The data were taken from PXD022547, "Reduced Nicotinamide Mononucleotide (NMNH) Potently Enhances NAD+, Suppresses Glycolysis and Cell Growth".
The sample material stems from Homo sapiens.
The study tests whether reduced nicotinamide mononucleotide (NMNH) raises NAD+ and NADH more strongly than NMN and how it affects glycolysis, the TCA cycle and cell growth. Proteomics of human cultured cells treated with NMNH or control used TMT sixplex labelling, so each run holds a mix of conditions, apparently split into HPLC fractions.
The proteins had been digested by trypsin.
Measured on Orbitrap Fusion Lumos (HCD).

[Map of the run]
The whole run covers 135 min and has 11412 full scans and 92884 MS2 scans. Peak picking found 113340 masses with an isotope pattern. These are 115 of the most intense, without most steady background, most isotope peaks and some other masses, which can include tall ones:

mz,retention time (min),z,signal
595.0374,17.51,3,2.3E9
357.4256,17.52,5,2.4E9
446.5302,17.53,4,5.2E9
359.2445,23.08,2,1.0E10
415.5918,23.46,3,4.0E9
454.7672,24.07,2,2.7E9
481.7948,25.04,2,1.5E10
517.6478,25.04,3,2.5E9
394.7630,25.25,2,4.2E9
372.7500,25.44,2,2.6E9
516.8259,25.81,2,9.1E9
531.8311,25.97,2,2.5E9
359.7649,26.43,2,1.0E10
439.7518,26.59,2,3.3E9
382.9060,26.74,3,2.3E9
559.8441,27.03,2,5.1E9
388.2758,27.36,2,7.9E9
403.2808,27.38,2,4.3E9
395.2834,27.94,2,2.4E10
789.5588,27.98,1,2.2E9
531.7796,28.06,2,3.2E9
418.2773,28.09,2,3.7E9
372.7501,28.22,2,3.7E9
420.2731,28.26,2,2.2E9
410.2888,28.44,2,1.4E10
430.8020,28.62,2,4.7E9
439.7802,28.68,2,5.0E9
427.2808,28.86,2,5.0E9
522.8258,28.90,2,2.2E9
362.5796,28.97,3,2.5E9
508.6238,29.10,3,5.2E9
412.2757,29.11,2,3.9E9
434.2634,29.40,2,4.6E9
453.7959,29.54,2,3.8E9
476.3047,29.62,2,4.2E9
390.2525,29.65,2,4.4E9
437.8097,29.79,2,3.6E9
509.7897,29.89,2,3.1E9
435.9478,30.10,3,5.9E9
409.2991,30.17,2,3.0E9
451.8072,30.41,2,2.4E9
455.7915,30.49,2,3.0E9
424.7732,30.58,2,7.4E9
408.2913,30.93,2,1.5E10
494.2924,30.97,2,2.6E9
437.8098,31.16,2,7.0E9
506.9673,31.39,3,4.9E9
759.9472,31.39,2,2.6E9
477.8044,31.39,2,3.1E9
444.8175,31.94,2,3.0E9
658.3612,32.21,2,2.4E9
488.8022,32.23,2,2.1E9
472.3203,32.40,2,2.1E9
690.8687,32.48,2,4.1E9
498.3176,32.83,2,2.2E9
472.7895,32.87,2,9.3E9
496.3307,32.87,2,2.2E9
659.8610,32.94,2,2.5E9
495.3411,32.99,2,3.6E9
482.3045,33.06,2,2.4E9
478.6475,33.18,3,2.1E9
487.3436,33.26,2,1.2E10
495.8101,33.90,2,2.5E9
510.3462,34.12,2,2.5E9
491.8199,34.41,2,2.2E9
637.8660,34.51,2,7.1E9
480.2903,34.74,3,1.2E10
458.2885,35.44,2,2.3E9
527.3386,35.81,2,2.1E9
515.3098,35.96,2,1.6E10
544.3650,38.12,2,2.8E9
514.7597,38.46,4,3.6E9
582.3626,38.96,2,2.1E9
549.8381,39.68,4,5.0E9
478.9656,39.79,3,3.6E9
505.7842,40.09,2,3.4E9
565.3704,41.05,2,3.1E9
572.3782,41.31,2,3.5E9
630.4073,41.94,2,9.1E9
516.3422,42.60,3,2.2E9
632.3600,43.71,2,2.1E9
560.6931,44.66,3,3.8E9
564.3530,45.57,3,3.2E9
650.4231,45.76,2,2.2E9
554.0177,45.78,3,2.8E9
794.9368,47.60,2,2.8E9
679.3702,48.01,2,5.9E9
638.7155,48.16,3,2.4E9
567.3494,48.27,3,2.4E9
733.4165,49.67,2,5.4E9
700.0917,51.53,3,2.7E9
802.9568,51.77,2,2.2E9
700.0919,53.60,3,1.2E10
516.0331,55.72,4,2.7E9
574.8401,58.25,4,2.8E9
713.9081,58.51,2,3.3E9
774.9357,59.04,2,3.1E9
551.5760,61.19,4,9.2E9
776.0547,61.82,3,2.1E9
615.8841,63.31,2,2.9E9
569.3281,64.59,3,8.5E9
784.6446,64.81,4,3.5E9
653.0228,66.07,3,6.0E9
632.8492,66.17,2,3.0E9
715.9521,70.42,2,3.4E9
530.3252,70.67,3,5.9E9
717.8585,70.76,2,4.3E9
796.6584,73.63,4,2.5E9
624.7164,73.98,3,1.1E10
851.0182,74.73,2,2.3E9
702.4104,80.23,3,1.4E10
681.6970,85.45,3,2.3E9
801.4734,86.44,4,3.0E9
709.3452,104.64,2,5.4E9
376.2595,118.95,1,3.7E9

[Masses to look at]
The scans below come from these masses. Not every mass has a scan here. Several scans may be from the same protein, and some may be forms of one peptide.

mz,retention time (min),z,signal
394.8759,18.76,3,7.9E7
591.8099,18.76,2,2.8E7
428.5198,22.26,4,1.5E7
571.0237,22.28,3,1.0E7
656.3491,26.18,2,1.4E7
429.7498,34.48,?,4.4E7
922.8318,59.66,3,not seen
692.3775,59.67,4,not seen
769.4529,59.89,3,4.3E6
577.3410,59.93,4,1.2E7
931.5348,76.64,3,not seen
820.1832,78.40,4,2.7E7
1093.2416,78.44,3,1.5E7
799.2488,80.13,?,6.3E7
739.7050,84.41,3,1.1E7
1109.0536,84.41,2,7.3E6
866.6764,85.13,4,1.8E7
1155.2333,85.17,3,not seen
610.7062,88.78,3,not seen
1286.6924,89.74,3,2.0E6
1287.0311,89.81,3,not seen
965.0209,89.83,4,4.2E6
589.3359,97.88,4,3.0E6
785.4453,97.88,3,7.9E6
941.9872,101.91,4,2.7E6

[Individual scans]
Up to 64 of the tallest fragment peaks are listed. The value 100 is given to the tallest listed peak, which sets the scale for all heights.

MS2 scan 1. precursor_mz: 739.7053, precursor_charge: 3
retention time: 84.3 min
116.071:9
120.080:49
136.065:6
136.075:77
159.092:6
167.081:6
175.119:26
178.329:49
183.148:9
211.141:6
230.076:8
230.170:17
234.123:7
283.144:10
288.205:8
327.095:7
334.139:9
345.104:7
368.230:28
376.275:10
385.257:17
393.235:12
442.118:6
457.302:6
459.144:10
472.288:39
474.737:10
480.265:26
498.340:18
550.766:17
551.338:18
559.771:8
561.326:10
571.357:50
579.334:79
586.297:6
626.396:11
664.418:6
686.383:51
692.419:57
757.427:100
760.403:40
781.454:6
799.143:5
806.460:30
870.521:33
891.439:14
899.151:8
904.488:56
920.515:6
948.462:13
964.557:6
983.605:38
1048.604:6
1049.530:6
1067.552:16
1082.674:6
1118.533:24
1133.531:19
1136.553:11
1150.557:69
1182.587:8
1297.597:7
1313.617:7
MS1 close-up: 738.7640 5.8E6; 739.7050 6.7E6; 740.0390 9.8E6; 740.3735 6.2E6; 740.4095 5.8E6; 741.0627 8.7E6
Peak assignments:
m/z 175.119: y1
m/z 288.205: y2
m/z 385.257: y3
m/z 472.288: y4
m/z 571.357: y5
m/z 686.383: y6
m/z 757.427: y7
m/z 904.488: y8
m/z 1067.552: y9
m/z 1182.587: y10
m/z 1297.597: y11
m/z 393.235: b1
m/z 480.265: b2
m/z 579.334: b3
m/z 692.419: b4
m/z 806.460: b5
m/z 1150.557: b8
m/z 1313.617: b9
m/z 368.230: y3-NH3
m/z 561.326: b3-H2O
m/z 1133.531: b8-NH3
m/z 551.338: a3
m/z 664.418: a4
m/z 230.076: internal ND
m/z 334.139: internal FAD
m/z 345.104: internal NDD
m/z 459.144: internal NNDD
m/z 120.080: immonium F
m/z 136.075: immonium Y
m/z 230.170: whole tag
Peptide: [TMT6plex]-YSVLNNDDYFADVSPLR (secure, 99%)
From: Lysine-rich nucleolar protein 1 (KNOP1, Q1ED39)

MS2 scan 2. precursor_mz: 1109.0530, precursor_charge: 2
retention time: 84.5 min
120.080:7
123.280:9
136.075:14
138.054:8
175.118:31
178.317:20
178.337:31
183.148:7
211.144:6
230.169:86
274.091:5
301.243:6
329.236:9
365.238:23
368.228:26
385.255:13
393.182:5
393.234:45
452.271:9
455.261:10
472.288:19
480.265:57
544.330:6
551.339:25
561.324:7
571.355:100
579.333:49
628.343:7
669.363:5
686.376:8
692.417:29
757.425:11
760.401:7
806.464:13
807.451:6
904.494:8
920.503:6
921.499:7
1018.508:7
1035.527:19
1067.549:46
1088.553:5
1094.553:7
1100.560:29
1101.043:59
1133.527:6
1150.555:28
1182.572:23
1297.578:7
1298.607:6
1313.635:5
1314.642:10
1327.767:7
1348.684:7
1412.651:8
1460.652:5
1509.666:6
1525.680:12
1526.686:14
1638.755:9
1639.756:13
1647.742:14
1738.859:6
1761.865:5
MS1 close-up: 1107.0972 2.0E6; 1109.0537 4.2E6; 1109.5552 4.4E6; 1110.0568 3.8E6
The same neutral mass as scan 1, in a different charge state and at about the same time. Recurring here: scan 1's y3, y4, y5, y6, y7, y8, y9 and y10.
Peak assignments:
m/z 175.118: y1
m/z 385.255: y3
m/z 472.288: y4
m/z 571.355: y5
m/z 686.376: y6
m/z 757.425: y7
m/z 904.494: y8
m/z 1067.549: y9
m/z 1182.572: y10
m/z 1525.680: y13
m/z 1638.755: y14
m/z 393.234: b1
m/z 480.265: b2
m/z 579.333: b3
m/z 692.417: b4
m/z 806.464: b5
m/z 920.503: b6
m/z 1035.527: b7
m/z 1150.555: b8
m/z 1313.635: b9
m/z 368.228: y3-NH3
m/z 455.261: y4-NH3
m/z 669.363: y6-NH3
m/z 561.324: b3-H2O
m/z 1018.508: b7-NH3
m/z 1133.527: b8-NH3
m/z 365.238: a1
m/z 452.271: a2
m/z 551.339: a3
m/z 183.148: internal PL-CO
m/z 211.144: internal PL
m/z 120.080: immonium F
m/z 136.075: immonium Y
m/z 230.169: whole tag
m/z 1526.686: y13 isotope
m/z 1639.756: y14 isotope
Peptide: [TMT6plex]-YSVLNNDDYFADVSPLR (secure, 99%)
From: Lysine-rich nucleolar protein 1 (KNOP1, Q1ED39)

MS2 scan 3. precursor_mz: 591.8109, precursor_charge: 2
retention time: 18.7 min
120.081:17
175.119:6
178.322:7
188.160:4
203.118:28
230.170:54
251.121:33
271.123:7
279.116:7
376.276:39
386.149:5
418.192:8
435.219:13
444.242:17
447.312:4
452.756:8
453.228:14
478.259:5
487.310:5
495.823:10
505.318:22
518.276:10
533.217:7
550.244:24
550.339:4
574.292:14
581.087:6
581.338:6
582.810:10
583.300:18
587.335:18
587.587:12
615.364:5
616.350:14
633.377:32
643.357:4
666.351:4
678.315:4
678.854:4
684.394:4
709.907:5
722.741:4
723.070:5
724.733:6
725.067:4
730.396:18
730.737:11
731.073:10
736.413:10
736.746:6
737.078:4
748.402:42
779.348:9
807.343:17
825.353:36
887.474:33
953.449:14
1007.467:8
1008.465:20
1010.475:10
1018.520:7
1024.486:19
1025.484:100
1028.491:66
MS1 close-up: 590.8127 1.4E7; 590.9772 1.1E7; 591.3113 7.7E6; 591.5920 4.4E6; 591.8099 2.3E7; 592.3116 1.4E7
Peak assignments:
m/z 376.276: y1
m/z 505.318: y2
m/z 633.377: y3
m/z 748.402: y4
m/z 452.756: y5(2+)
m/z 518.276: y6(2+)
m/z 279.116: b2
m/z 435.219: b3
m/z 550.244: b4
m/z 807.343: b6
m/z 487.310: y2-H2O
m/z 615.364: y3-H2O
m/z 616.350: y3-NH3
m/z 730.396: y4-H2O
m/z 887.474: y5-NH3
m/z 444.242: y5-NH3(2+)
m/z 1018.520: y6-NH3
m/z 418.192: b3-NH3
m/z 533.217: b4-NH3
m/z 251.121: a2
m/z 779.348: a6
m/z 582.810: prec-H2O(2+)
m/z 583.300: prec-NH3(2+)
m/z 120.081: immonium F
m/z 230.170: whole tag
Peptide: FMRDQEK[TMT6plex] (secure, 99%)
From: DNA-dependent protein kinase catalytic subunit (PRKDC, P78527)

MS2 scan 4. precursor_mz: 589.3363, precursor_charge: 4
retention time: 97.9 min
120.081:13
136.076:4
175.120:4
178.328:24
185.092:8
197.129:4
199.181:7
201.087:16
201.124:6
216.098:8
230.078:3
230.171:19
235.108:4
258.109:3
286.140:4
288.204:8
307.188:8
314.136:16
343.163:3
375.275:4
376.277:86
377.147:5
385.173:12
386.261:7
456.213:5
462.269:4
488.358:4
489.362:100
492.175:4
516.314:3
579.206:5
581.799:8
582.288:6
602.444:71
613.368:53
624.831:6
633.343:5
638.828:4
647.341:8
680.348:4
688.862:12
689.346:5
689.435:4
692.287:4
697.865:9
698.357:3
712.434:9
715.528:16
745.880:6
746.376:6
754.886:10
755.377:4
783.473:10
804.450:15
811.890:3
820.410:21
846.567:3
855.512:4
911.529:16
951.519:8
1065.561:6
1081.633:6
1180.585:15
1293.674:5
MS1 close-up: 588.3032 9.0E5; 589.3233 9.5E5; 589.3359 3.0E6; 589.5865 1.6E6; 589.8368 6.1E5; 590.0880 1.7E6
Peak assignments:
m/z 376.277: y1
m/z 489.362: y2
m/z 602.444: y3
m/z 715.528: y4
m/z 846.567: y5
m/z 804.450: b5
m/z 951.519: b6
m/z 1065.561: b7
m/z 1180.585: b8
m/z 1293.674: b9
m/z 647.341: b9(2+)
m/z 697.865: b10(2+)
m/z 754.886: b11(2+)
m/z 820.410: b12(2+)
m/z 581.799: b8-H2O(2+)
m/z 582.288: b8-NH3(2+)
m/z 638.828: b9-NH3(2+)
m/z 688.862: b10-H2O(2+)
m/z 689.346: b10-NH3(2+)
m/z 745.880: b11-H2O(2+)
m/z 746.376: b11-NH3(2+)
m/z 811.890: b12-NH3(2+)
m/z 201.124: internal LS
m/z 216.098: internal TN
m/z 230.078: internal ND
m/z 343.163: internal NDI
m/z 377.147: internal DFN
m/z 492.175: internal DFND
m/z 120.081: immonium F
m/z 230.171: whole tag
Peptide: MK[TMT6plex]LSDFNDITNMLLLK[TMT6plex] (secure, 99%)
From: DNA-dependent protein kinase catalytic subunit (PRKDC, P78527)

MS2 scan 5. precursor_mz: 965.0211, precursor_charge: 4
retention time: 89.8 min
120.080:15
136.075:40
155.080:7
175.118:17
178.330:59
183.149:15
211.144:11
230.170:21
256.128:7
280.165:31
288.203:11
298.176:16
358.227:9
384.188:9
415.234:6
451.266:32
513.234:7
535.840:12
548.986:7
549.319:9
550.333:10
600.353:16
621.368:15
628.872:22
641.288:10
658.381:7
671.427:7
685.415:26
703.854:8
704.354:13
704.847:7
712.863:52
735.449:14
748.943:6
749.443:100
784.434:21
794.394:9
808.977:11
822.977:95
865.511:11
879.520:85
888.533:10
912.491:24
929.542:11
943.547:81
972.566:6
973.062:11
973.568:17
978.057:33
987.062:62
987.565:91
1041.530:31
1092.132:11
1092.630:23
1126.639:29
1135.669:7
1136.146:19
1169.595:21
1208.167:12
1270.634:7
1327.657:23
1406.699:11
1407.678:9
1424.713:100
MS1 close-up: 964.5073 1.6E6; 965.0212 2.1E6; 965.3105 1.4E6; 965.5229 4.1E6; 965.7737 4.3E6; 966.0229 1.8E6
Peak assignments:
m/z 175.118: y1
m/z 288.203: y2
m/z 451.266: y3
m/z 550.333: y4
m/z 621.368: y5
m/z 784.434: y6
m/z 912.491: y7
m/z 1041.530: y8
m/z 1169.595: y9
m/z 1270.634: y10
m/z 1327.657: y11
m/z 1424.713: y12
m/z 712.863: y12(2+)
m/z 794.394: y13(2+)
m/z 358.227: b1
m/z 535.840: b5(2+)
m/z 600.353: b6(2+)
m/z 628.872: b7(2+)
m/z 685.415: b8(2+)
m/z 749.443: b9(2+)
m/z 822.977: b10(2+)
m/z 879.520: b11(2+)
m/z 943.547: b12(2+)
m/z 987.062: b13(2+)
m/z 1092.132: b15(2+)
m/z 1406.699: y12-H2O
m/z 1407.678: y12-NH3
m/z 703.854: y12-H2O(2+)
m/z 704.354: y12-NH3(2+)
m/z 978.057: b13-H2O(2+)
m/z 1126.639: b16-H2O(2+)
m/z 1208.167: b17-H2O(2+)
m/z 155.080: internal PG
m/z 183.149: internal PL-CO
m/z 211.144: internal PL
m/z 256.128: internal PGT
m/z 280.165: internal SPL-H2O
m/z 298.176: internal SPL
m/z 384.188: internal PGTQ
m/z 641.288: internal PGTQEQ
m/z 120.080: immonium F
m/z 136.075: immonium Y
m/z 230.170: whole tag
m/z 987.565: b13(2+) isotope
m/z 1092.630: b15(2+) isotope
Peptide: [TMT6plex]-QQNIK[TMT6plex]EGLQFIQSPLSYPGTQEQYAVYLR (secure, 99%)
From: Zinc finger CCCH domain-containing protein 7A (ZC3H7A, Q8IWR0)

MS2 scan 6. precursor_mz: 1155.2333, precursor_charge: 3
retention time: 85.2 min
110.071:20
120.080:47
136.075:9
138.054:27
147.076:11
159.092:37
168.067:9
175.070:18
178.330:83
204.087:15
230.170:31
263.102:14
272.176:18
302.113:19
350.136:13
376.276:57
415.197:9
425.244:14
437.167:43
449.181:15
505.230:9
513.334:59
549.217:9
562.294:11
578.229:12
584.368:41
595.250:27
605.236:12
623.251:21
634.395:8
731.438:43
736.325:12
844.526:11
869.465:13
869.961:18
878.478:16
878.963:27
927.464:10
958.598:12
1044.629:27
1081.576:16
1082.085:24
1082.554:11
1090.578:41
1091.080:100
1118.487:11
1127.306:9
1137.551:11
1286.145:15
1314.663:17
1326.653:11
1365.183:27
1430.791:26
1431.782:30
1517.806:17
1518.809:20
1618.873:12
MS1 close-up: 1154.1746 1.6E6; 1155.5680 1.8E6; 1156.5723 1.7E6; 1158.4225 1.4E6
Peak assignments:
m/z 376.276: y1
m/z 513.334: y2
m/z 584.368: y3
m/z 731.438: y4
m/z 844.526: y5
m/z 1044.629: y7
m/z 1430.791: y11
m/z 1517.806: y12
m/z 1618.873: y13
m/z 878.478: y14(2+)
m/z 1090.578: y18(2+)
m/z 175.070: b2
m/z 437.167: b4
m/z 623.251: b5
m/z 736.325: b6
m/z 869.465: y14-H2O(2+)
m/z 869.961: y14-NH3(2+)
m/z 927.464: y15-NH3(2+)
m/z 1081.576: y18-H2O(2+)
m/z 1082.085: y18-NH3(2+)
m/z 605.236: b5-H2O
m/z 147.076: a2
m/z 595.250: a5
m/z 263.102: internal FD
m/z 302.113: internal DW
m/z 350.136: internal SFD
m/z 415.197: internal DWL
m/z 449.181: internal FDW
m/z 562.294: internal PLVDH
m/z 110.071: immonium H
m/z 120.080: immonium F
m/z 159.092: immonium W
m/z 230.170: whole tag
m/z 1091.080: y18(2+) isotope
m/z 1518.809: y12 isotope
Peptide: SSFDWLTGSSTDPLVDHTSPSSDSLLFAHK[TMT6plex] (secure, 99%)
From: DNA-dependent protein kinase catalytic subunit (PRKDC, P78527)

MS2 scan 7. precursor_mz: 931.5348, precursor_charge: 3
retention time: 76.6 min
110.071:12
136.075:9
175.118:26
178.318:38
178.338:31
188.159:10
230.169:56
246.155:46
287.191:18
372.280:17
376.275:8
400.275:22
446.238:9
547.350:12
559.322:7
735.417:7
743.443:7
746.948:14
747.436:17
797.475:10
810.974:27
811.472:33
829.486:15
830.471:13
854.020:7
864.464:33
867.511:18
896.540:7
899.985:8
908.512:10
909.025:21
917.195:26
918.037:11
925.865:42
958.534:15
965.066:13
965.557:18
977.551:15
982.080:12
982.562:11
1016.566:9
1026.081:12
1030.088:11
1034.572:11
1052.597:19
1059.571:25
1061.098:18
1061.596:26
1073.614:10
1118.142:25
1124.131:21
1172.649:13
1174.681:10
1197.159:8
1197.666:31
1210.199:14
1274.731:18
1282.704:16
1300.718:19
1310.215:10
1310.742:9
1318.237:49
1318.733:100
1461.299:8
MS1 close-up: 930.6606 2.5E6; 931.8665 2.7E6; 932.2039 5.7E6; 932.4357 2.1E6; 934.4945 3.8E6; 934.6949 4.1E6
Peak assignments:
m/z 175.118: y1
m/z 246.155: y2
m/z 446.238: y4
m/z 559.322: y5
m/z 743.443: y7
m/z 830.471: y8
m/z 958.534: y9
m/z 1059.571: y10
m/z 1172.649: y11
m/z 1300.718: y12
m/z 829.486: y13(2+)
m/z 908.512: y15(2+)
m/z 965.066: y16(2+)
m/z 1197.159: y20(2+)
m/z 287.191: b1
m/z 400.275: b2
m/z 547.350: b3
m/z 735.417: b5
m/z 864.464: b6
m/z 977.551: b7
m/z 1034.572: b8
m/z 746.948: b10(2+)
m/z 810.974: b11(2+)
m/z 867.511: b12(2+)
m/z 918.037: b13(2+)
m/z 982.080: b14(2+)
m/z 1061.098: b16(2+)
m/z 1282.704: y12-H2O
m/z 1016.566: b8-H2O
m/z 909.025: b13-H2O(2+)
m/z 1052.597: b16-NH3(2+)
m/z 372.280: a2
m/z 925.865: prec-NH3(3+)
m/z 230.169: whole tag
m/z 811.472: b11(2+) isotope
m/z 1061.596: b16(2+) isotope
Peptide: [TMT6plex]-GIFTSEIGTK[TMT6plex]QITQSALLAEAR (secure, 99%)
From: DNA-dependent protein kinase catalytic subunit (PRKDC, P78527)

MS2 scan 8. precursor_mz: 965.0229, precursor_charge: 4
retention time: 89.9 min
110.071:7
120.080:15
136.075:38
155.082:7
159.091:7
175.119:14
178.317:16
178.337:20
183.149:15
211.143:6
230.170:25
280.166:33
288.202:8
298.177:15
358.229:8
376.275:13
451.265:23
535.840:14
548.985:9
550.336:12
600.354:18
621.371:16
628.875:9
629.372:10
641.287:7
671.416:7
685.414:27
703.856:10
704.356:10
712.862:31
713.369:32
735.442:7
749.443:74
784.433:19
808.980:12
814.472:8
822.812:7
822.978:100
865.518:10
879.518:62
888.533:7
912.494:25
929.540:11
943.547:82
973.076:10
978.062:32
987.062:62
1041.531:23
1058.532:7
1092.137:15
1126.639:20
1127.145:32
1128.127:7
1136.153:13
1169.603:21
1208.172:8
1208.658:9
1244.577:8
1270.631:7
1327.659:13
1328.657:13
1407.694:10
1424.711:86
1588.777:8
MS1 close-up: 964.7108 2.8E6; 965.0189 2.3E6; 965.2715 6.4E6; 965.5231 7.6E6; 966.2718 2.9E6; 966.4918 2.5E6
Same precursor as scan 5 and at about the same time. Shared peaks include that scan's y6, y7, y8, y9, y10, y11, y12 and y12(2+).
Peak assignments:
m/z 175.119: y1
m/z 288.202: y2
m/z 451.265: y3
m/z 550.336: y4
m/z 621.371: y5
m/z 784.433: y6
m/z 912.494: y7
m/z 1041.531: y8
m/z 1169.603: y9
m/z 1270.631: y10
m/z 1327.659: y11
m/z 1424.711: y12
m/z 712.862: y12(2+)
m/z 358.229: b1
m/z 535.840: b5(2+)
m/z 600.354: b6(2+)
m/z 628.875: b7(2+)
m/z 685.414: b8(2+)
m/z 749.443: b9(2+)
m/z 822.978: b10(2+)
m/z 879.518: b11(2+)
m/z 943.547: b12(2+)
m/z 987.062: b13(2+)
m/z 1092.137: b15(2+)
m/z 1407.694: y12-NH3
m/z 703.856: y12-H2O(2+)
m/z 704.356: y12-NH3(2+)
m/z 814.472: b10-NH3(2+)
m/z 978.062: b13-H2O(2+)
m/z 1126.639: b16-H2O(2+)
m/z 1127.145: b16-NH3(2+)
m/z 1208.172: b17-H2O(2+)
m/z 1208.658: b17-NH3(2+)
m/z 155.082: internal PG
m/z 183.149: internal PL-CO
m/z 211.143: internal PL
m/z 280.166: internal SPL-H2O
m/z 298.177: internal SPL
m/z 641.287: internal PGTQEQ
m/z 120.080: immonium F
m/z 136.075: immonium Y
m/z 230.170: whole tag
m/z 629.372: b7(2+) isotope
m/z 713.369: y12(2+) isotope
m/z 1328.657: y11 isotope
Peptide: [TMT6plex]-QQNIK[TMT6plex]EGLQFIQSPLSYPGTQEQYAVYLR (secure, 99%)
From: Zinc finger CCCH domain-containing protein 7A (ZC3H7A, Q8IWR0)

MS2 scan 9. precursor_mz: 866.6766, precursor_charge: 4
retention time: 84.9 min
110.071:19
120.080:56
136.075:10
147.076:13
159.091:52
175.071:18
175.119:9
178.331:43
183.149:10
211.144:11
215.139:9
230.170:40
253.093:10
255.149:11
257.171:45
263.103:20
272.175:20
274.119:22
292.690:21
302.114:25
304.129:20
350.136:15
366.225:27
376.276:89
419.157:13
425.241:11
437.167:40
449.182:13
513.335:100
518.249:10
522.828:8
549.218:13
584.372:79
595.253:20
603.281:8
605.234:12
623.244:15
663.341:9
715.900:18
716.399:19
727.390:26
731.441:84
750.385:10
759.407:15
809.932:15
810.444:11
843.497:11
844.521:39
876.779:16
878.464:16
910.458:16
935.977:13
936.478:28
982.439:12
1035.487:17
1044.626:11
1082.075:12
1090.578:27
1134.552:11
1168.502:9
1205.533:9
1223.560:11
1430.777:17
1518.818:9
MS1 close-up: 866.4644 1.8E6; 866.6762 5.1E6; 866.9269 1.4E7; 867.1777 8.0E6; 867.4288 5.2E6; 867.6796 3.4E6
The same neutral mass as scan 6, at another charge and at about the same time. The peaks in common include that scan's y2, y3, y4, y5, y7, y11, y14(2+) and y18(2+).
Peak assignments:
m/z 376.276: y1
m/z 513.335: y2
m/z 257.171: y2(2+)
m/z 584.372: y3
m/z 292.690: y3(2+)
m/z 731.441: y4
m/z 366.225: y4(2+)
m/z 844.521: y5
m/z 1044.626: y7
m/z 522.828: y7(2+)
m/z 1430.777: y11
m/z 715.900: y11(2+)
m/z 759.407: y12(2+)
m/z 809.932: y13(2+)
m/z 878.464: y14(2+)
m/z 935.977: y15(2+)
m/z 1090.578: y18(2+)
m/z 727.390: y18(3+)
m/z 175.071: b2
m/z 437.167: b4
m/z 623.244: b5
m/z 1082.075: y18-NH3(2+)
m/z 304.129: b3-H2O
m/z 419.157: b4-H2O
m/z 605.234: b5-H2O
m/z 147.076: a2
m/z 595.253: a5
m/z 183.149: internal PL-CO
m/z 211.144: internal PL
m/z 215.139: internal LT
m/z 253.093: internal DH
m/z 263.103: internal FD
m/z 274.119: internal DW-CO
m/z 302.114: internal DW
m/z 350.136: internal SFD
m/z 425.241: internal DPLV
m/z 449.182: internal FDW
m/z 663.341: internal PLVDHT
m/z 110.071: immonium H
m/z 120.080: immonium F
m/z 159.091: immonium W
m/z 230.170: whole tag
m/z 716.399: y11(2+) isotope
m/z 936.478: y15(2+) isotope
Peptide: SSFDWLTGSSTDPLVDHTSPSSDSLLFAHK[TMT6plex] (secure, 99%)
From: DNA-dependent protein kinase catalytic subunit (PRKDC, P78527)

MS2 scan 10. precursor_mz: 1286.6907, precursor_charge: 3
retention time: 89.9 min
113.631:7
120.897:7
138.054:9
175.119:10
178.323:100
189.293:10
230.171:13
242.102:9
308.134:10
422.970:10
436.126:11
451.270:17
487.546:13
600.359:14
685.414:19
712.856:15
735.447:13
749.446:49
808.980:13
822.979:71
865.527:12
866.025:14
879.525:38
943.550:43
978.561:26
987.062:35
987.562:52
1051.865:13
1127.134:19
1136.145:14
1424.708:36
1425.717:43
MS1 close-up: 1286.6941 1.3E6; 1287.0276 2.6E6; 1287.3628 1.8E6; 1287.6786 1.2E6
Peak assignments:
m/z 175.119: y1
m/z 451.270: y3
m/z 1424.708: y12
m/z 712.856: y12(2+)
m/z 600.359: b6(2+)
m/z 685.414: b8(2+)
m/z 749.446: b9(2+)
m/z 822.979: b10(2+)
m/z 879.525: b11(2+)
m/z 943.550: b12(2+)
m/z 987.062: b13(2+)
m/z 978.561: b13-NH3(2+)
m/z 1127.134: b16-NH3(2+)
m/z 230.171: whole tag
m/z 987.562: b13(2+) isotope
m/z 1425.717: y12 isotope
Peptide: [TMT6plex]-QQNIK[TMT6plex]EGLQFIQSPLSYPGTQEQYAVYLR picked at isotope +1 (probable, 90%)
From: Zinc finger CCCH domain-containing protein 7A (ZC3H7A, Q8IWR0)

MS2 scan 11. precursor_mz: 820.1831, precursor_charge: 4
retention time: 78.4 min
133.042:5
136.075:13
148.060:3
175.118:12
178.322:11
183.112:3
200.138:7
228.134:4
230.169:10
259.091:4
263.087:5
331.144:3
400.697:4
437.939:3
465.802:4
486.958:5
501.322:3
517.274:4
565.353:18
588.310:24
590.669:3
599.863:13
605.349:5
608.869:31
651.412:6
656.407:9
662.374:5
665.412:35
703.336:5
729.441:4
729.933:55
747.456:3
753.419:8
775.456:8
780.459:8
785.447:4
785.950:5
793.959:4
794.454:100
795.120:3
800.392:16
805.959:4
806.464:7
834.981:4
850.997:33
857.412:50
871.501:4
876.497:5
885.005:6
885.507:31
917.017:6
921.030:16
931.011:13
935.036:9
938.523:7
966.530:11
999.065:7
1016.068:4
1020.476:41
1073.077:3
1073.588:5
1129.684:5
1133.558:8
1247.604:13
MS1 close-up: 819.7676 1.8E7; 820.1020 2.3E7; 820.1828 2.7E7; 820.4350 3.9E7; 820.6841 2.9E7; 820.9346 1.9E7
Peak assignments:
m/z 175.118: y1
m/z 517.274: y4
m/z 588.310: y5
m/z 703.336: y6
m/z 800.392: y7
m/z 400.697: y7(2+)
m/z 857.412: y8
m/z 1020.476: y9
m/z 1133.558: y10
m/z 1247.604: y11
m/z 465.802: b4(2+)
m/z 501.322: b5(2+)
m/z 565.353: b6(2+)
m/z 608.869: b7(2+)
m/z 665.412: b8(2+)
m/z 729.933: b9(2+)
m/z 794.454: b10(2+)
m/z 850.997: b11(2+)
m/z 931.011: b12(2+)
m/z 966.530: b13(2+)
m/z 1016.068: b14(2+)
m/z 1073.077: b15(2+)
m/z 599.863: b7-H2O(2+)
m/z 656.407: b8-H2O(2+)
m/z 785.447: b10-H2O(2+)
m/z 200.138: internal NL-CO
m/z 228.134: internal NL
m/z 259.091: internal EE
m/z 331.144: internal C[Carbamidomethyl]AV
m/z 133.042: immonium C(cam)
m/z 136.075: immonium Y
m/z 230.169: whole tag
m/z 785.950: b10-H2O(2+) isotope
m/z 1073.588: b15(2+) isotope
Peptide: [TMT6plex]-EK[TMT6plex]ITAQSIEELC[Carbamidomethyl]AVNLYGPDAQVDR (secure, 99%)
From: DNA-dependent protein kinase catalytic subunit (PRKDC, P78527)
Further peaks fit a co-eluting peptide: [TMT6plex]-FLDGIYVSEK[TMT6plex]GTVQQADE (3+, m/z 819.77): y1 148.060, y2 263.087, b3 605.349, b4 662.374, b5 775.456, b6 938.523

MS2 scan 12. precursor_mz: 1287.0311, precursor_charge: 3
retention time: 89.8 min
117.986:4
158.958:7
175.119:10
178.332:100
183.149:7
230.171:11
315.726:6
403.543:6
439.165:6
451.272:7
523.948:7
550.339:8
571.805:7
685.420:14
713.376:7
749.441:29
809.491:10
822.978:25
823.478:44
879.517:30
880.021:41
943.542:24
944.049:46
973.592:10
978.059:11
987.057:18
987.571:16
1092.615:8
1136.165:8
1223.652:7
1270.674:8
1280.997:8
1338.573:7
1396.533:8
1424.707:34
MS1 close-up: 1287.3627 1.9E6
Peak assignments:
m/z 175.119: y1
m/z 451.272: y3
m/z 550.339: y4
m/z 1424.707: y12
m/z 685.420: b8(2+)
m/z 749.441: b9(2+)
m/z 822.978: b10(2+)
m/z 879.517: b11(2+)
m/z 943.542: b12(2+)
m/z 987.057: b13(2+)
m/z 978.059: b13-H2O(2+)
m/z 230.171: whole tag
m/z 823.478: b10(2+) isotope
m/z 880.021: b11(2+) isotope
m/z 944.049: b12(2+) isotope
Peptide: [TMT6plex]-QQNIK[TMT6plex]EGLQFIQSPLSYPGTQEQYAVYLR picked at isotope +2 (probable, 90%)
From: Zinc finger CCCH domain-containing protein 7A (ZC3H7A, Q8IWR0)

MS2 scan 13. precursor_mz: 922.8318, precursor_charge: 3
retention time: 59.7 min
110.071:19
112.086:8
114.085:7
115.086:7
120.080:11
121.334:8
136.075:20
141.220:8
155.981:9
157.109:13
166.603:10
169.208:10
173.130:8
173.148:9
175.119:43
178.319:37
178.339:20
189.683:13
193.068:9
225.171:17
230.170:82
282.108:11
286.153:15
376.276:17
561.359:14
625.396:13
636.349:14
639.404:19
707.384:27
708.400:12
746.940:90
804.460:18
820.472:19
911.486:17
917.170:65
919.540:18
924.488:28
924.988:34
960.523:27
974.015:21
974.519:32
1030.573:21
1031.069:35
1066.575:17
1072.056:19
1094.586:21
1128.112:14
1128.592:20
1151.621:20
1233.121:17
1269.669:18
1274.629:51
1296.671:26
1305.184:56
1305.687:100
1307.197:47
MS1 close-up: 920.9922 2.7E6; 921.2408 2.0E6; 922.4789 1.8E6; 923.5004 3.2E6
Peak assignments:
m/z 175.119: y1
m/z 636.349: y5
m/z 707.384: y6
m/z 820.472: y7
m/z 919.540: y8
m/z 746.940: y11(2+)
m/z 804.460: y12(2+)
m/z 1305.687: y22(2+)
m/z 625.396: b5
m/z 1030.573: b10
m/z 1274.629: b12
m/z 924.488: b15(2+)
m/z 974.015: b16(2+)
m/z 1094.586: b19(2+)
m/z 1296.671: b22(2+)
m/z 157.109: y1-H2O
m/z 286.153: y2-NH3
m/z 917.170: prec-NH3(3+)
m/z 112.086: immonium R-NH3
m/z 136.075: immonium Y
m/z 230.170: whole tag
m/z 924.988: b15(2+) isotope
m/z 974.519: b16(2+) isotope
Peptide: RILELSGSSSEDSEK[TMT6plex]VIAGLYQR (secure, 99%)
From: DNA-dependent protein kinase catalytic subunit (PRKDC, P78527)

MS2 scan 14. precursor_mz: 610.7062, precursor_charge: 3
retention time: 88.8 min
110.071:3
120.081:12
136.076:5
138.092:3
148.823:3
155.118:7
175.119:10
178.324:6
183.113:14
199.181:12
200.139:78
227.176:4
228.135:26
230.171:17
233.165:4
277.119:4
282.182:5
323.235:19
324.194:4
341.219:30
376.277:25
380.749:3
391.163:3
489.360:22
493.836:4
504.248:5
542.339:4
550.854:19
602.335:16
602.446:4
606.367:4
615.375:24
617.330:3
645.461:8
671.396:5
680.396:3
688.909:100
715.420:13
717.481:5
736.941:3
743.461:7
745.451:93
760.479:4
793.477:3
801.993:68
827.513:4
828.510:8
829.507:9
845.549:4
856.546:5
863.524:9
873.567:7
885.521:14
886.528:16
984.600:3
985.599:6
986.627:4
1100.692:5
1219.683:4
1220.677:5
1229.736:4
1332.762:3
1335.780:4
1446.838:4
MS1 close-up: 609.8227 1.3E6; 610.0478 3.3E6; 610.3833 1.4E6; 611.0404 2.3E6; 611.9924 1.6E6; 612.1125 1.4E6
Peak assignments:
m/z 175.119: y1
m/z 645.461: y3
m/z 323.235: y3(2+)
m/z 380.749: y4(2+)
m/z 873.567: y5
m/z 493.836: y6(2+)
m/z 1100.692: y7
m/z 550.854: y7(2+)
m/z 1229.736: y8
m/z 615.375: y8(2+)
m/z 688.909: y9(2+)
m/z 745.451: y10(2+)
m/z 801.993: y11(2+)
m/z 228.135: b2
m/z 341.219: b3
m/z 828.510: b12(2+)
m/z 743.461: y4-NH3
m/z 856.546: y5-NH3
m/z 542.339: y7-NH3(2+)
m/z 606.367: y8-H2O(2+)
m/z 680.396: y9-NH3(2+)
m/z 736.941: y10-NH3(2+)
m/z 793.477: y11-NH3(2+)
m/z 324.194: b3-NH3
m/z 200.139: a2
m/z 199.181: internal LL-CO
m/z 227.176: internal LL
m/z 277.119: internal FE
m/z 391.163: internal FEN
m/z 504.248: internal IFEN
m/z 120.081: immonium F
m/z 230.171: whole tag
Peptide: NLLIFENLIDLK[TMT6plex]R (secure, 99%)
From: DNA-dependent protein kinase catalytic subunit (PRKDC, P78527)

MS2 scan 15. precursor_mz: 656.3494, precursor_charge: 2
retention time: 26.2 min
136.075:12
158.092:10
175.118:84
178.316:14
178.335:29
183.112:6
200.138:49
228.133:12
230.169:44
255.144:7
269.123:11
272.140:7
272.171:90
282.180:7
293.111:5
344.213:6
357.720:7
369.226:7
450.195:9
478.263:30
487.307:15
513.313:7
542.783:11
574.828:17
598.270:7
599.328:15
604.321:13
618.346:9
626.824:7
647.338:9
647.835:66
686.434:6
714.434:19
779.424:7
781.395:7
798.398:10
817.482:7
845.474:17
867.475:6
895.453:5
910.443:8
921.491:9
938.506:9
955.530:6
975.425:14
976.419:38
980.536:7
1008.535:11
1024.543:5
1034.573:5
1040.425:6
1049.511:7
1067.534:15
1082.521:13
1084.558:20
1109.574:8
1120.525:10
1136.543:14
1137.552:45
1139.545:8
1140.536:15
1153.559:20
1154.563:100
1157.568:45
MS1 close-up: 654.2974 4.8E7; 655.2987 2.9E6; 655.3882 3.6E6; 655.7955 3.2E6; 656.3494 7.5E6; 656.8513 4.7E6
Peak assignments:
m/z 175.118: y1
m/z 598.270: y4
m/z 955.530: y5
m/z 478.263: y5(2+)
m/z 1084.558: y6
m/z 542.783: y6(2+)
m/z 599.328: y7(2+)
m/z 228.133: b2
m/z 714.434: b4
m/z 357.720: b4(2+)
m/z 845.474: b5
m/z 1008.535: b6
m/z 158.092: y1-NH3
m/z 450.195: y3-NH3
m/z 938.506: y5-NH3
m/z 1067.534: y6-NH3
m/z 200.138: a2
m/z 686.434: a4
m/z 817.482: a5
m/z 980.536: a6
m/z 647.338: prec-H2O(2+)
m/z 647.835: prec-NH3(2+)
m/z 618.346: internal EK[TMT6plex]M
m/z 136.075: immonium Y
m/z 230.169: whole tag
Peptide: NIEK[TMT6plex]MYER (secure, 99%)
From: DNA-dependent protein kinase catalytic subunit (PRKDC, P78527)

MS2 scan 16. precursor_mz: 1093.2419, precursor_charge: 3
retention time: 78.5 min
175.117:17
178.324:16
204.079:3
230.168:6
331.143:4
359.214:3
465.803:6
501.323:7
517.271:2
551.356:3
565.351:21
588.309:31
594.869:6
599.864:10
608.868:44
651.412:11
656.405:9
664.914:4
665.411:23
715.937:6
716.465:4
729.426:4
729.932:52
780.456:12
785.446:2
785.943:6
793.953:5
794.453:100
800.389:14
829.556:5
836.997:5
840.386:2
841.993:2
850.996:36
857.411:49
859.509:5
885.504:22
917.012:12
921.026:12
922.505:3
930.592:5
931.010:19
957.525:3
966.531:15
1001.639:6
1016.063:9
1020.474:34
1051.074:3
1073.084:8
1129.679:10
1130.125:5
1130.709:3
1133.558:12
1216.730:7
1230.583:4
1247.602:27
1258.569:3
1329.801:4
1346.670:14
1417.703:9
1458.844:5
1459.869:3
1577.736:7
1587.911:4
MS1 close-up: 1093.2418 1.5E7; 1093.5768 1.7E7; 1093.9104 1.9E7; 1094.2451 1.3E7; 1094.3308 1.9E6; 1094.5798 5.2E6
Same neutral mass as scan 11, in a different charge state and at about the same time. The peaks in common include that scan's y1, y4, y5, y7, y8, y9, y10 and y11.
Peak assignments:
m/z 175.117: y1
m/z 517.271: y4
m/z 588.309: y5
m/z 800.389: y7
m/z 857.411: y8
m/z 1020.474: y9
m/z 1133.558: y10
m/z 1247.602: y11
m/z 1346.670: y12
m/z 1417.703: y13
m/z 1577.736: y14
m/z 359.214: b1
m/z 716.465: b2
m/z 829.556: b3
m/z 465.803: b4(2+)
m/z 1001.639: b5
m/z 501.323: b5(2+)
m/z 565.351: b6(2+)
m/z 1216.730: b7
m/z 608.868: b7(2+)
m/z 665.411: b8(2+)
m/z 1458.844: b9
m/z 729.932: b9(2+)
m/z 1587.911: b10
m/z 794.453: b10(2+)
m/z 850.996: b11(2+)
m/z 931.010: b12(2+)
m/z 966.531: b13(2+)
m/z 1016.063: b14(2+)
m/z 1073.084: b15(2+)
m/z 840.386: y8-NH3
m/z 1230.583: y11-NH3
m/z 599.864: b7-H2O(2+)
m/z 656.405: b8-H2O(2+)
m/z 785.446: b10-H2O(2+)
m/z 785.943: b10-NH3(2+)
m/z 841.993: b11-H2O(2+)
m/z 922.505: b12-NH3(2+)
m/z 957.525: b13-H2O(2+)
m/z 331.143: internal C[Carbamidomethyl]AV
m/z 230.168: whole tag
Peptide: [TMT6plex]-EK[TMT6plex]ITAQSIEELC[Carbamidomethyl]AVNLYGPDAQVDR (secure, 99%)
From: DNA-dependent protein kinase catalytic subunit (PRKDC, P78527)

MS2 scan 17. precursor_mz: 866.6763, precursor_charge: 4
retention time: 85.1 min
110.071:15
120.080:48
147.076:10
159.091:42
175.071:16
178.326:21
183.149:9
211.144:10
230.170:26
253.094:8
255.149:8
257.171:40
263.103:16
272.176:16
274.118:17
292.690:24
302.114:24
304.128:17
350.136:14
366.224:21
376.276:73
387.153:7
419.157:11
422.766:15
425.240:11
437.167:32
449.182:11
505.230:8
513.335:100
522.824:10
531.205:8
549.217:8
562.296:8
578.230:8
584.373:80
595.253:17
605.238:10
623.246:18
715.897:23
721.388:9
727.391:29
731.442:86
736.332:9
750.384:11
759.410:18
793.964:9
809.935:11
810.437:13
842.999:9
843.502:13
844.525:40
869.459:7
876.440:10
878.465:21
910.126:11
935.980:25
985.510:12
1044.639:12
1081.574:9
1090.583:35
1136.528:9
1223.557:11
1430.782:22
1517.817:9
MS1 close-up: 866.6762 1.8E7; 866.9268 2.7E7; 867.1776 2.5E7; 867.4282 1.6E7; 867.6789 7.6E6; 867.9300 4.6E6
Same precursor as scan 9 and at about the same time. The peaks in common include that scan's y11, y11(2+), y12(2+), y13(2+), y14(2+), y15(2+), y18(2+) and y18(3+).
Peak assignments:
m/z 376.276: y1
m/z 513.335: y2
m/z 257.171: y2(2+)
m/z 584.373: y3
m/z 292.690: y3(2+)
m/z 731.442: y4
m/z 366.224: y4(2+)
m/z 844.525: y5
m/z 422.766: y5(2+)
m/z 1044.639: y7
m/z 522.824: y7(2+)
m/z 1430.782: y11
m/z 715.897: y11(2+)
m/z 1517.817: y12
m/z 759.410: y12(2+)
m/z 809.935: y13(2+)
m/z 878.465: y14(2+)
m/z 935.980: y15(2+)
m/z 985.510: y16(2+)
m/z 1090.583: y18(2+)
m/z 727.391: y18(3+)
m/z 876.440: y23(3+)
m/z 910.126: y24(3+)
m/z 175.071: b2
m/z 437.167: b4
m/z 623.246: b5
m/z 736.332: b6
m/z 869.459: y14-H2O(2+)
m/z 1081.574: y18-H2O(2+)
m/z 304.128: b3-H2O
m/z 419.157: b4-H2O
m/z 605.238: b5-H2O
m/z 147.076: a2
m/z 595.253: a5
m/z 183.149: internal PL-CO
m/z 211.144: internal PL
m/z 253.094: internal DH
m/z 263.103: internal FD
m/z 274.118: internal DW-CO
m/z 302.114: internal DW
m/z 350.136: internal SFD
m/z 387.153: internal PSSD
m/z 425.240: internal DPLV
m/z 449.182: internal FDW
m/z 562.296: internal PLVDH
m/z 110.071: immonium H
m/z 120.080: immonium F
m/z 159.091: immonium W
m/z 230.170: whole tag
m/z 810.437: y13(2+) isotope
Peptide: SSFDWLTGSSTDPLVDHTSPSSDSLLFAHK[TMT6plex] (secure, 99%)
From: DNA-dependent protein kinase catalytic subunit (PRKDC, P78527)

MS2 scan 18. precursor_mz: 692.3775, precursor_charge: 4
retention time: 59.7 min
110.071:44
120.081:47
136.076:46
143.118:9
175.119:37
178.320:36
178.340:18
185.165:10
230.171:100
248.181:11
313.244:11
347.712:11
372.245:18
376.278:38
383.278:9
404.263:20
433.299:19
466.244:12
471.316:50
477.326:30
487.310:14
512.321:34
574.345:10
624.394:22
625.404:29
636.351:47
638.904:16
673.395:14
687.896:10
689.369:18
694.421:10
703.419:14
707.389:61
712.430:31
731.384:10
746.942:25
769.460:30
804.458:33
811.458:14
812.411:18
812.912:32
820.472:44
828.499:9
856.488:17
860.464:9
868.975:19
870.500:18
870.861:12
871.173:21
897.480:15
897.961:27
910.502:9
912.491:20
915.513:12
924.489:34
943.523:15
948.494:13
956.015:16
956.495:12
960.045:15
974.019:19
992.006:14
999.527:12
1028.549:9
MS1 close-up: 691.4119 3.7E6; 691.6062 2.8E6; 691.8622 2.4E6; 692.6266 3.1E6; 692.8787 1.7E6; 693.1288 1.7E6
Same neutral mass as scan 13, at another charge and at about the same time. The peaks in common include scan 13's b15(2+), b16(2+), y1, y5, y6, y7, y11(2+) and y12(2+).
Peak assignments:
m/z 175.119: y1
m/z 466.244: y3
m/z 636.351: y5
m/z 707.389: y6
m/z 820.472: y7
m/z 638.904: y9(2+)
m/z 703.419: y10(2+)
m/z 746.942: y11(2+)
m/z 804.458: y12(2+)
m/z 868.975: y13(2+)
m/z 912.491: y14(2+)
m/z 956.015: y15(2+)
m/z 999.527: y16(2+)
m/z 383.278: b3
m/z 512.321: b4
m/z 625.404: b5
m/z 712.430: b6
m/z 769.460: b7
m/z 856.488: b8
m/z 943.523: b9
m/z 924.489: b15(2+)
m/z 974.019: b16(2+)
m/z 860.464: y13-NH3(2+)
m/z 694.421: b6-H2O
m/z 347.712: b6-H2O(2+)
m/z 828.499: a8
m/z 487.310: internal EK[TMT6plex]
m/z 574.345: internal SEK[TMT6plex]
m/z 689.369: internal DSEK[TMT6plex]
m/z 136.076: immonium Y
m/z 230.171: whole tag
Peptide: RILELSGSSSEDSEK[TMT6plex]VIAGLYQR (secure, 99%)
From: DNA-dependent protein kinase catalytic subunit (PRKDC, P78527)

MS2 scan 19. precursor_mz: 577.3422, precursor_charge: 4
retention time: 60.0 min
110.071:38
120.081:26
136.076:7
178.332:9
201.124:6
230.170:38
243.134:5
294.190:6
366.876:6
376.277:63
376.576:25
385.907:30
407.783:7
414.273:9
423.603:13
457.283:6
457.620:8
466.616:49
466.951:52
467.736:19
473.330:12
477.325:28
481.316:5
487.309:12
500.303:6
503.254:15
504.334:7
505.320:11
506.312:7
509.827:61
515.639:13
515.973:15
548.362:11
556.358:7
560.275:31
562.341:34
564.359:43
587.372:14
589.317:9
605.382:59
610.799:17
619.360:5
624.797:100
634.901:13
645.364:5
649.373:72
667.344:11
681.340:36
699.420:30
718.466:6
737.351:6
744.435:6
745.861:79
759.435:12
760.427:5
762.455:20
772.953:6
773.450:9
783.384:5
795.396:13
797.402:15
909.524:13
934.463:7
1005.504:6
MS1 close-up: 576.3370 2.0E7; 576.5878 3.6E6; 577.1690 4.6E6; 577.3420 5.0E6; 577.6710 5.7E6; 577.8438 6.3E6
Peak assignments:
m/z 376.277: y1
m/z 505.320: y2
m/z 562.341: y3
m/z 649.373: y4
m/z 762.455: y5
m/z 909.524: y6
m/z 407.783: b3(2+)
m/z 481.316: b4(2+)
m/z 509.827: b5(2+)
m/z 385.907: b6(3+)
m/z 634.901: b7(2+)
m/z 423.603: b7(3+)
m/z 699.420: b8(2+)
m/z 466.616: b8(3+)
m/z 772.953: b9(2+)
m/z 515.639: b9(3+)
m/z 487.309: y2-H2O
m/z 110.071: immonium H
m/z 120.081: immonium F
m/z 230.170: whole tag
m/z 466.951: b8(3+) isotope
m/z 515.973: b9(3+) isotope
m/z 773.450: b9(2+) isotope
Peptide: [TMT6plex]-K[TMT6plex]QVFGHLEFLSGEK[TMT6plex] (secure, 99%)
From: Lysine-rich nucleolar protein 1 (KNOP1, Q1ED39)

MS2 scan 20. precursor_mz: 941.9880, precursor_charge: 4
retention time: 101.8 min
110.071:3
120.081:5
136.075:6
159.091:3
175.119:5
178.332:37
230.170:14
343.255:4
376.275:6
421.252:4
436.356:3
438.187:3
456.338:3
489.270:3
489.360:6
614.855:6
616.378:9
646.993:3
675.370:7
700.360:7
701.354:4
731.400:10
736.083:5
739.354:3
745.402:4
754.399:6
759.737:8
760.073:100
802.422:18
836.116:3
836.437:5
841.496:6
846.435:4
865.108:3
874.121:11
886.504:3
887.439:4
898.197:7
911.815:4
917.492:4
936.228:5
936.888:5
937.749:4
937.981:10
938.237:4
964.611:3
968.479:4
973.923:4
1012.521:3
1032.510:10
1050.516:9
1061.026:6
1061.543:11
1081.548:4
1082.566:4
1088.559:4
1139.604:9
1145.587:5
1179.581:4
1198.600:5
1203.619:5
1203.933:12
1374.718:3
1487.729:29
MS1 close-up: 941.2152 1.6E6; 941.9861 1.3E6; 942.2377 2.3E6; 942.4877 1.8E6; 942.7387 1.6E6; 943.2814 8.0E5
Peak assignments:
m/z 175.119: y1
m/z 616.378: y5
m/z 731.400: y6
m/z 846.435: y7
m/z 1032.510: y8
m/z 1145.587: y9
m/z 1487.729: y12
m/z 1081.548: y16(2+)
m/z 343.255: b1
m/z 456.338: b2
m/z 614.855: b8(2+)
m/z 802.422: b11(2+)
m/z 1139.604: b15(2+)
m/z 760.073: b15(3+)
m/z 836.116: b17(3+)
m/z 874.121: b18(3+)
m/z 911.815: b19(3+)
m/z 1050.516: b22(3+)
m/z 1374.718: b9-NH3
m/z 675.370: internal DAK[TMT6plex]M
m/z 136.075: immonium Y
m/z 159.091: immonium W
m/z 230.170: whole tag
Peptide: [TMT6plex]-LLNTWTNRYPDAK[TMT6plex]MDPMNIWDDIITNR (probable, 90%)
From: DNA-dependent protein kinase catalytic subunit (PRKDC, P78527)

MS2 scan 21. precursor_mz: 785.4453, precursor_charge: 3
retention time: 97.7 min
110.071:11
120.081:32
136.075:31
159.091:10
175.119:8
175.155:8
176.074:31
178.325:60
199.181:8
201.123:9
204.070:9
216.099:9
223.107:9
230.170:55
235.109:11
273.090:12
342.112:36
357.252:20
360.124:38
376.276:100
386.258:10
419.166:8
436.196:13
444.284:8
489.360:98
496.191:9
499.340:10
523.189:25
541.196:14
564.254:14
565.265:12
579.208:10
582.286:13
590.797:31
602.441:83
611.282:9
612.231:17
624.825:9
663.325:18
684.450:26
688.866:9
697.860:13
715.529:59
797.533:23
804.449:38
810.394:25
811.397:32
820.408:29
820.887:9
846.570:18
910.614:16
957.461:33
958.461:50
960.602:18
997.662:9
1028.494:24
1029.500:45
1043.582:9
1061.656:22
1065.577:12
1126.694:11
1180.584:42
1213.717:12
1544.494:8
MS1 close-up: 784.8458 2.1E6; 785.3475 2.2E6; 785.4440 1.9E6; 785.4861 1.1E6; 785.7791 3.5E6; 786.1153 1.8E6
The same neutral mass as scan 4, in a different charge state and at about the same time. Shared peaks include scan 4's b8, b10(2+), b12(2+), y1, y2, y3, y4 and y5.
Peak assignments:
m/z 376.276: y1
m/z 489.360: y2
m/z 602.441: y3
m/z 715.529: y4
m/z 846.570: y5
m/z 960.602: y6
m/z 1061.656: y7
m/z 804.449: b5
m/z 1065.577: b7
m/z 1180.584: b8
m/z 590.797: b8(2+)
m/z 697.860: b10(2+)
m/z 820.408: b12(2+)
m/z 582.286: b8-NH3(2+)
m/z 688.866: b10-H2O(2+)
m/z 811.397: b12-H2O(2+)
m/z 201.123: internal LS
m/z 216.099: internal TN
m/z 120.081: immonium F
m/z 230.170: whole tag
Peptide: MK[TMT6plex]LSDFNDITNMLLLK[TMT6plex] (secure, 99%)
From: DNA-dependent protein kinase catalytic subunit (PRKDC, P78527)

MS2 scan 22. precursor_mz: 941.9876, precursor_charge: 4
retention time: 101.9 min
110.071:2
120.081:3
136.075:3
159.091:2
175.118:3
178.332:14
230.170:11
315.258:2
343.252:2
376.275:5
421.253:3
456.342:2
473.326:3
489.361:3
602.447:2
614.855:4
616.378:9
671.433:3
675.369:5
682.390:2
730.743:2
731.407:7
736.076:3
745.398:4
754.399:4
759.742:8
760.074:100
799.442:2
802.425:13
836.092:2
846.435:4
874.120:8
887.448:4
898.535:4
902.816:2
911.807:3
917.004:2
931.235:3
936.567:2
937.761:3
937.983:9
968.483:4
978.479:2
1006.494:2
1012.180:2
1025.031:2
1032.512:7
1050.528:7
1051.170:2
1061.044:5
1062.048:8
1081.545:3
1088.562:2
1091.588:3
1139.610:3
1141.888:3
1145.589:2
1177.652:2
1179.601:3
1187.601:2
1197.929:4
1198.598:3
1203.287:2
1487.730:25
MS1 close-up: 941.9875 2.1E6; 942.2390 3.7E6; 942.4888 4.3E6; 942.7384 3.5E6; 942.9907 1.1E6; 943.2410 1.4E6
Same precursor as scan 20 and at about the same time. Recurring here: that scan's y1, y5, y6, y7, y8, y9, y12 and y16(2+).
Peak assignments:
m/z 175.118: y1
m/z 616.378: y5
m/z 731.407: y6
m/z 846.435: y7
m/z 1032.512: y8
m/z 1145.589: y9
m/z 1487.730: y12
m/z 1081.545: y16(2+)
m/z 1187.601: y18(2+)
m/z 343.252: b1
m/z 456.342: b2
m/z 671.433: b4
m/z 614.855: b8(2+)
m/z 802.425: b11(2+)
m/z 1139.610: b15(2+)
m/z 760.074: b15(3+)
m/z 836.092: b17(3+)
m/z 874.120: b18(3+)
m/z 911.807: b19(3+)
m/z 1012.180: b21(3+)
m/z 1050.528: b22(3+)
m/z 1179.601: b16-NH3(2+)
m/z 315.258: a1
m/z 675.369: internal DAK[TMT6plex]M
m/z 887.448: internal PDAK[TMT6plex]MD
m/z 136.075: immonium Y
m/z 159.091: immonium W
m/z 230.170: whole tag
Peptide: [TMT6plex]-LLNTWTNRYPDAK[TMT6plex]MDPMNIWDDIITNR (secure, 99%)
From: DNA-dependent protein kinase catalytic subunit (PRKDC, P78527)

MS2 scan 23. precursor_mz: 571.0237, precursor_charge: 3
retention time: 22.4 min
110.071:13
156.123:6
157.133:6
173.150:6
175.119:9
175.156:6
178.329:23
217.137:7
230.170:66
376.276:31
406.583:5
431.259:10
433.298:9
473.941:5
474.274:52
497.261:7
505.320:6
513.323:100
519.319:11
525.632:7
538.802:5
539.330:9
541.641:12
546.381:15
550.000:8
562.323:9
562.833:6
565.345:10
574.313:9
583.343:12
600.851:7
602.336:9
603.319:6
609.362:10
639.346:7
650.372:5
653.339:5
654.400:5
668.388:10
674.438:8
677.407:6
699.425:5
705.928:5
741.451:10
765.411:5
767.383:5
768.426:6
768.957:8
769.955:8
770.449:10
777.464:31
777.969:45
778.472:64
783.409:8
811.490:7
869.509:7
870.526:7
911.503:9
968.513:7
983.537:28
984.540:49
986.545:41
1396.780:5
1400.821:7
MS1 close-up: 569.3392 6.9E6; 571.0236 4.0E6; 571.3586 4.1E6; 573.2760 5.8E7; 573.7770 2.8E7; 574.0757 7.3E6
Peak assignments:
m/z 376.276: y1
m/z 546.381: y3
m/z 674.438: y4
m/z 811.490: y5
m/z 705.928: y8(2+)
m/z 519.319: b5(2+)
m/z 583.343: b6(2+)
m/z 668.388: b8(2+)
m/z 565.345: prec-NH3(3+)
m/z 110.071: immonium H
m/z 230.170: whole tag
Peptide: [TMT6plex]-ANQK[TMT6plex]HQGLK[TMT6plex] (probable, 90%)
From: DNA-dependent protein kinase catalytic subunit (PRKDC, P78527)

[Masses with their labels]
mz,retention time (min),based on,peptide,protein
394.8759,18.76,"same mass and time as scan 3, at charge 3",FMRDQEK[TMT6plex],PRKDC
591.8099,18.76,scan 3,FMRDQEK[TMT6plex],PRKDC
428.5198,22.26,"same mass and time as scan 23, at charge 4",[TMT6plex]-ANQK[TMT6plex]HQGLK[TMT6plex],PRKDC
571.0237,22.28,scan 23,[TMT6plex]-ANQK[TMT6plex]HQGLK[TMT6plex],PRKDC
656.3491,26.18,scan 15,NIEK[TMT6plex]MYER,PRKDC
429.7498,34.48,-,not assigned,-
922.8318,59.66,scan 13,RILELSGSSSEDSEK[TMT6plex]VIAGLYQR,PRKDC
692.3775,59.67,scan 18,RILELSGSSSEDSEK[TMT6plex]VIAGLYQR,PRKDC
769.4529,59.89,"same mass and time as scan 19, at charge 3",[TMT6plex]-K[TMT6plex]QVFGHLEFLSGEK[TMT6plex],KNOP1
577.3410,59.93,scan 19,[TMT6plex]-K[TMT6plex]QVFGHLEFLSGEK[TMT6plex],KNOP1
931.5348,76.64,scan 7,[TMT6plex]-GIFTSEIGTK[TMT6plex]QITQSALLAEAR,PRKDC
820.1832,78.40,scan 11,[TMT6plex]-EK[TMT6plex]ITAQSIEELC[Carbamidomethyl]AVNLYGPDAQVDR,PRKDC
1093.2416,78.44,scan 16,[TMT6plex]-EK[TMT6plex]ITAQSIEELC[Carbamidomethyl]AVNLYGPDAQVDR,PRKDC
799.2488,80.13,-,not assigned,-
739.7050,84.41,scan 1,[TMT6plex]-YSVLNNDDYFADVSPLR,KNOP1
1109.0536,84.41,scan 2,[TMT6plex]-YSVLNNDDYFADVSPLR,KNOP1
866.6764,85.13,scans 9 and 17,SSFDWLTGSSTDPLVDHTSPSSDSLLFAHK[TMT6plex],PRKDC
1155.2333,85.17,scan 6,SSFDWLTGSSTDPLVDHTSPSSDSLLFAHK[TMT6plex],PRKDC
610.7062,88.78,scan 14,NLLIFENLIDLK[TMT6plex]R,PRKDC
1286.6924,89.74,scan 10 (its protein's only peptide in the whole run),[TMT6plex]-QQNIK[TMT6plex]EGLQFIQSPLSYPGTQEQYAVYLR picked at isotope +1,ZC3H7A (rests on one peptide)
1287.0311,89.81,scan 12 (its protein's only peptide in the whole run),[TMT6plex]-QQNIK[TMT6plex]EGLQFIQSPLSYPGTQEQYAVYLR picked at isotope +2,ZC3H7A (rests on one peptide)
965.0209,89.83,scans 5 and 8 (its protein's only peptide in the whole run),[TMT6plex]-QQNIK[TMT6plex]EGLQFIQSPLSYPGTQEQYAVYLR,ZC3H7A (rests on one peptide)
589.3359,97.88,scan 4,MK[TMT6plex]LSDFNDITNMLLLK[TMT6plex],PRKDC
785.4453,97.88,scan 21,MK[TMT6plex]LSDFNDITNMLLLK[TMT6plex],PRKDC
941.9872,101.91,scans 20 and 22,[TMT6plex]-LLNTWTNRYPDAK[TMT6plex]MDPMNIWDDIITNR,PRKDC

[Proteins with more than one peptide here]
- Scans 1, 2 and 19: 2 peptides of Lysine-rich nucleolar protein 1 (KNOP1, Q1ED39). These scans cover residues 29-45 and 101-114 of its 458 residues.
- Scans 3, 4, 6, 7, 9, 11, 13, 14, 15, 16, 17, 18, 20, 21, 22 and 23: 10 peptides of DNA-dependent protein kinase catalytic subunit (PRKDC, P78527). These scans cover residues 1421-1445, 1609-1617, 1974-1986, 2654-2683, 2732-2738, 2941-2962, 3160-3186, 3358-3380, 3605-3612 and 3654-3669 of its 4128 residues.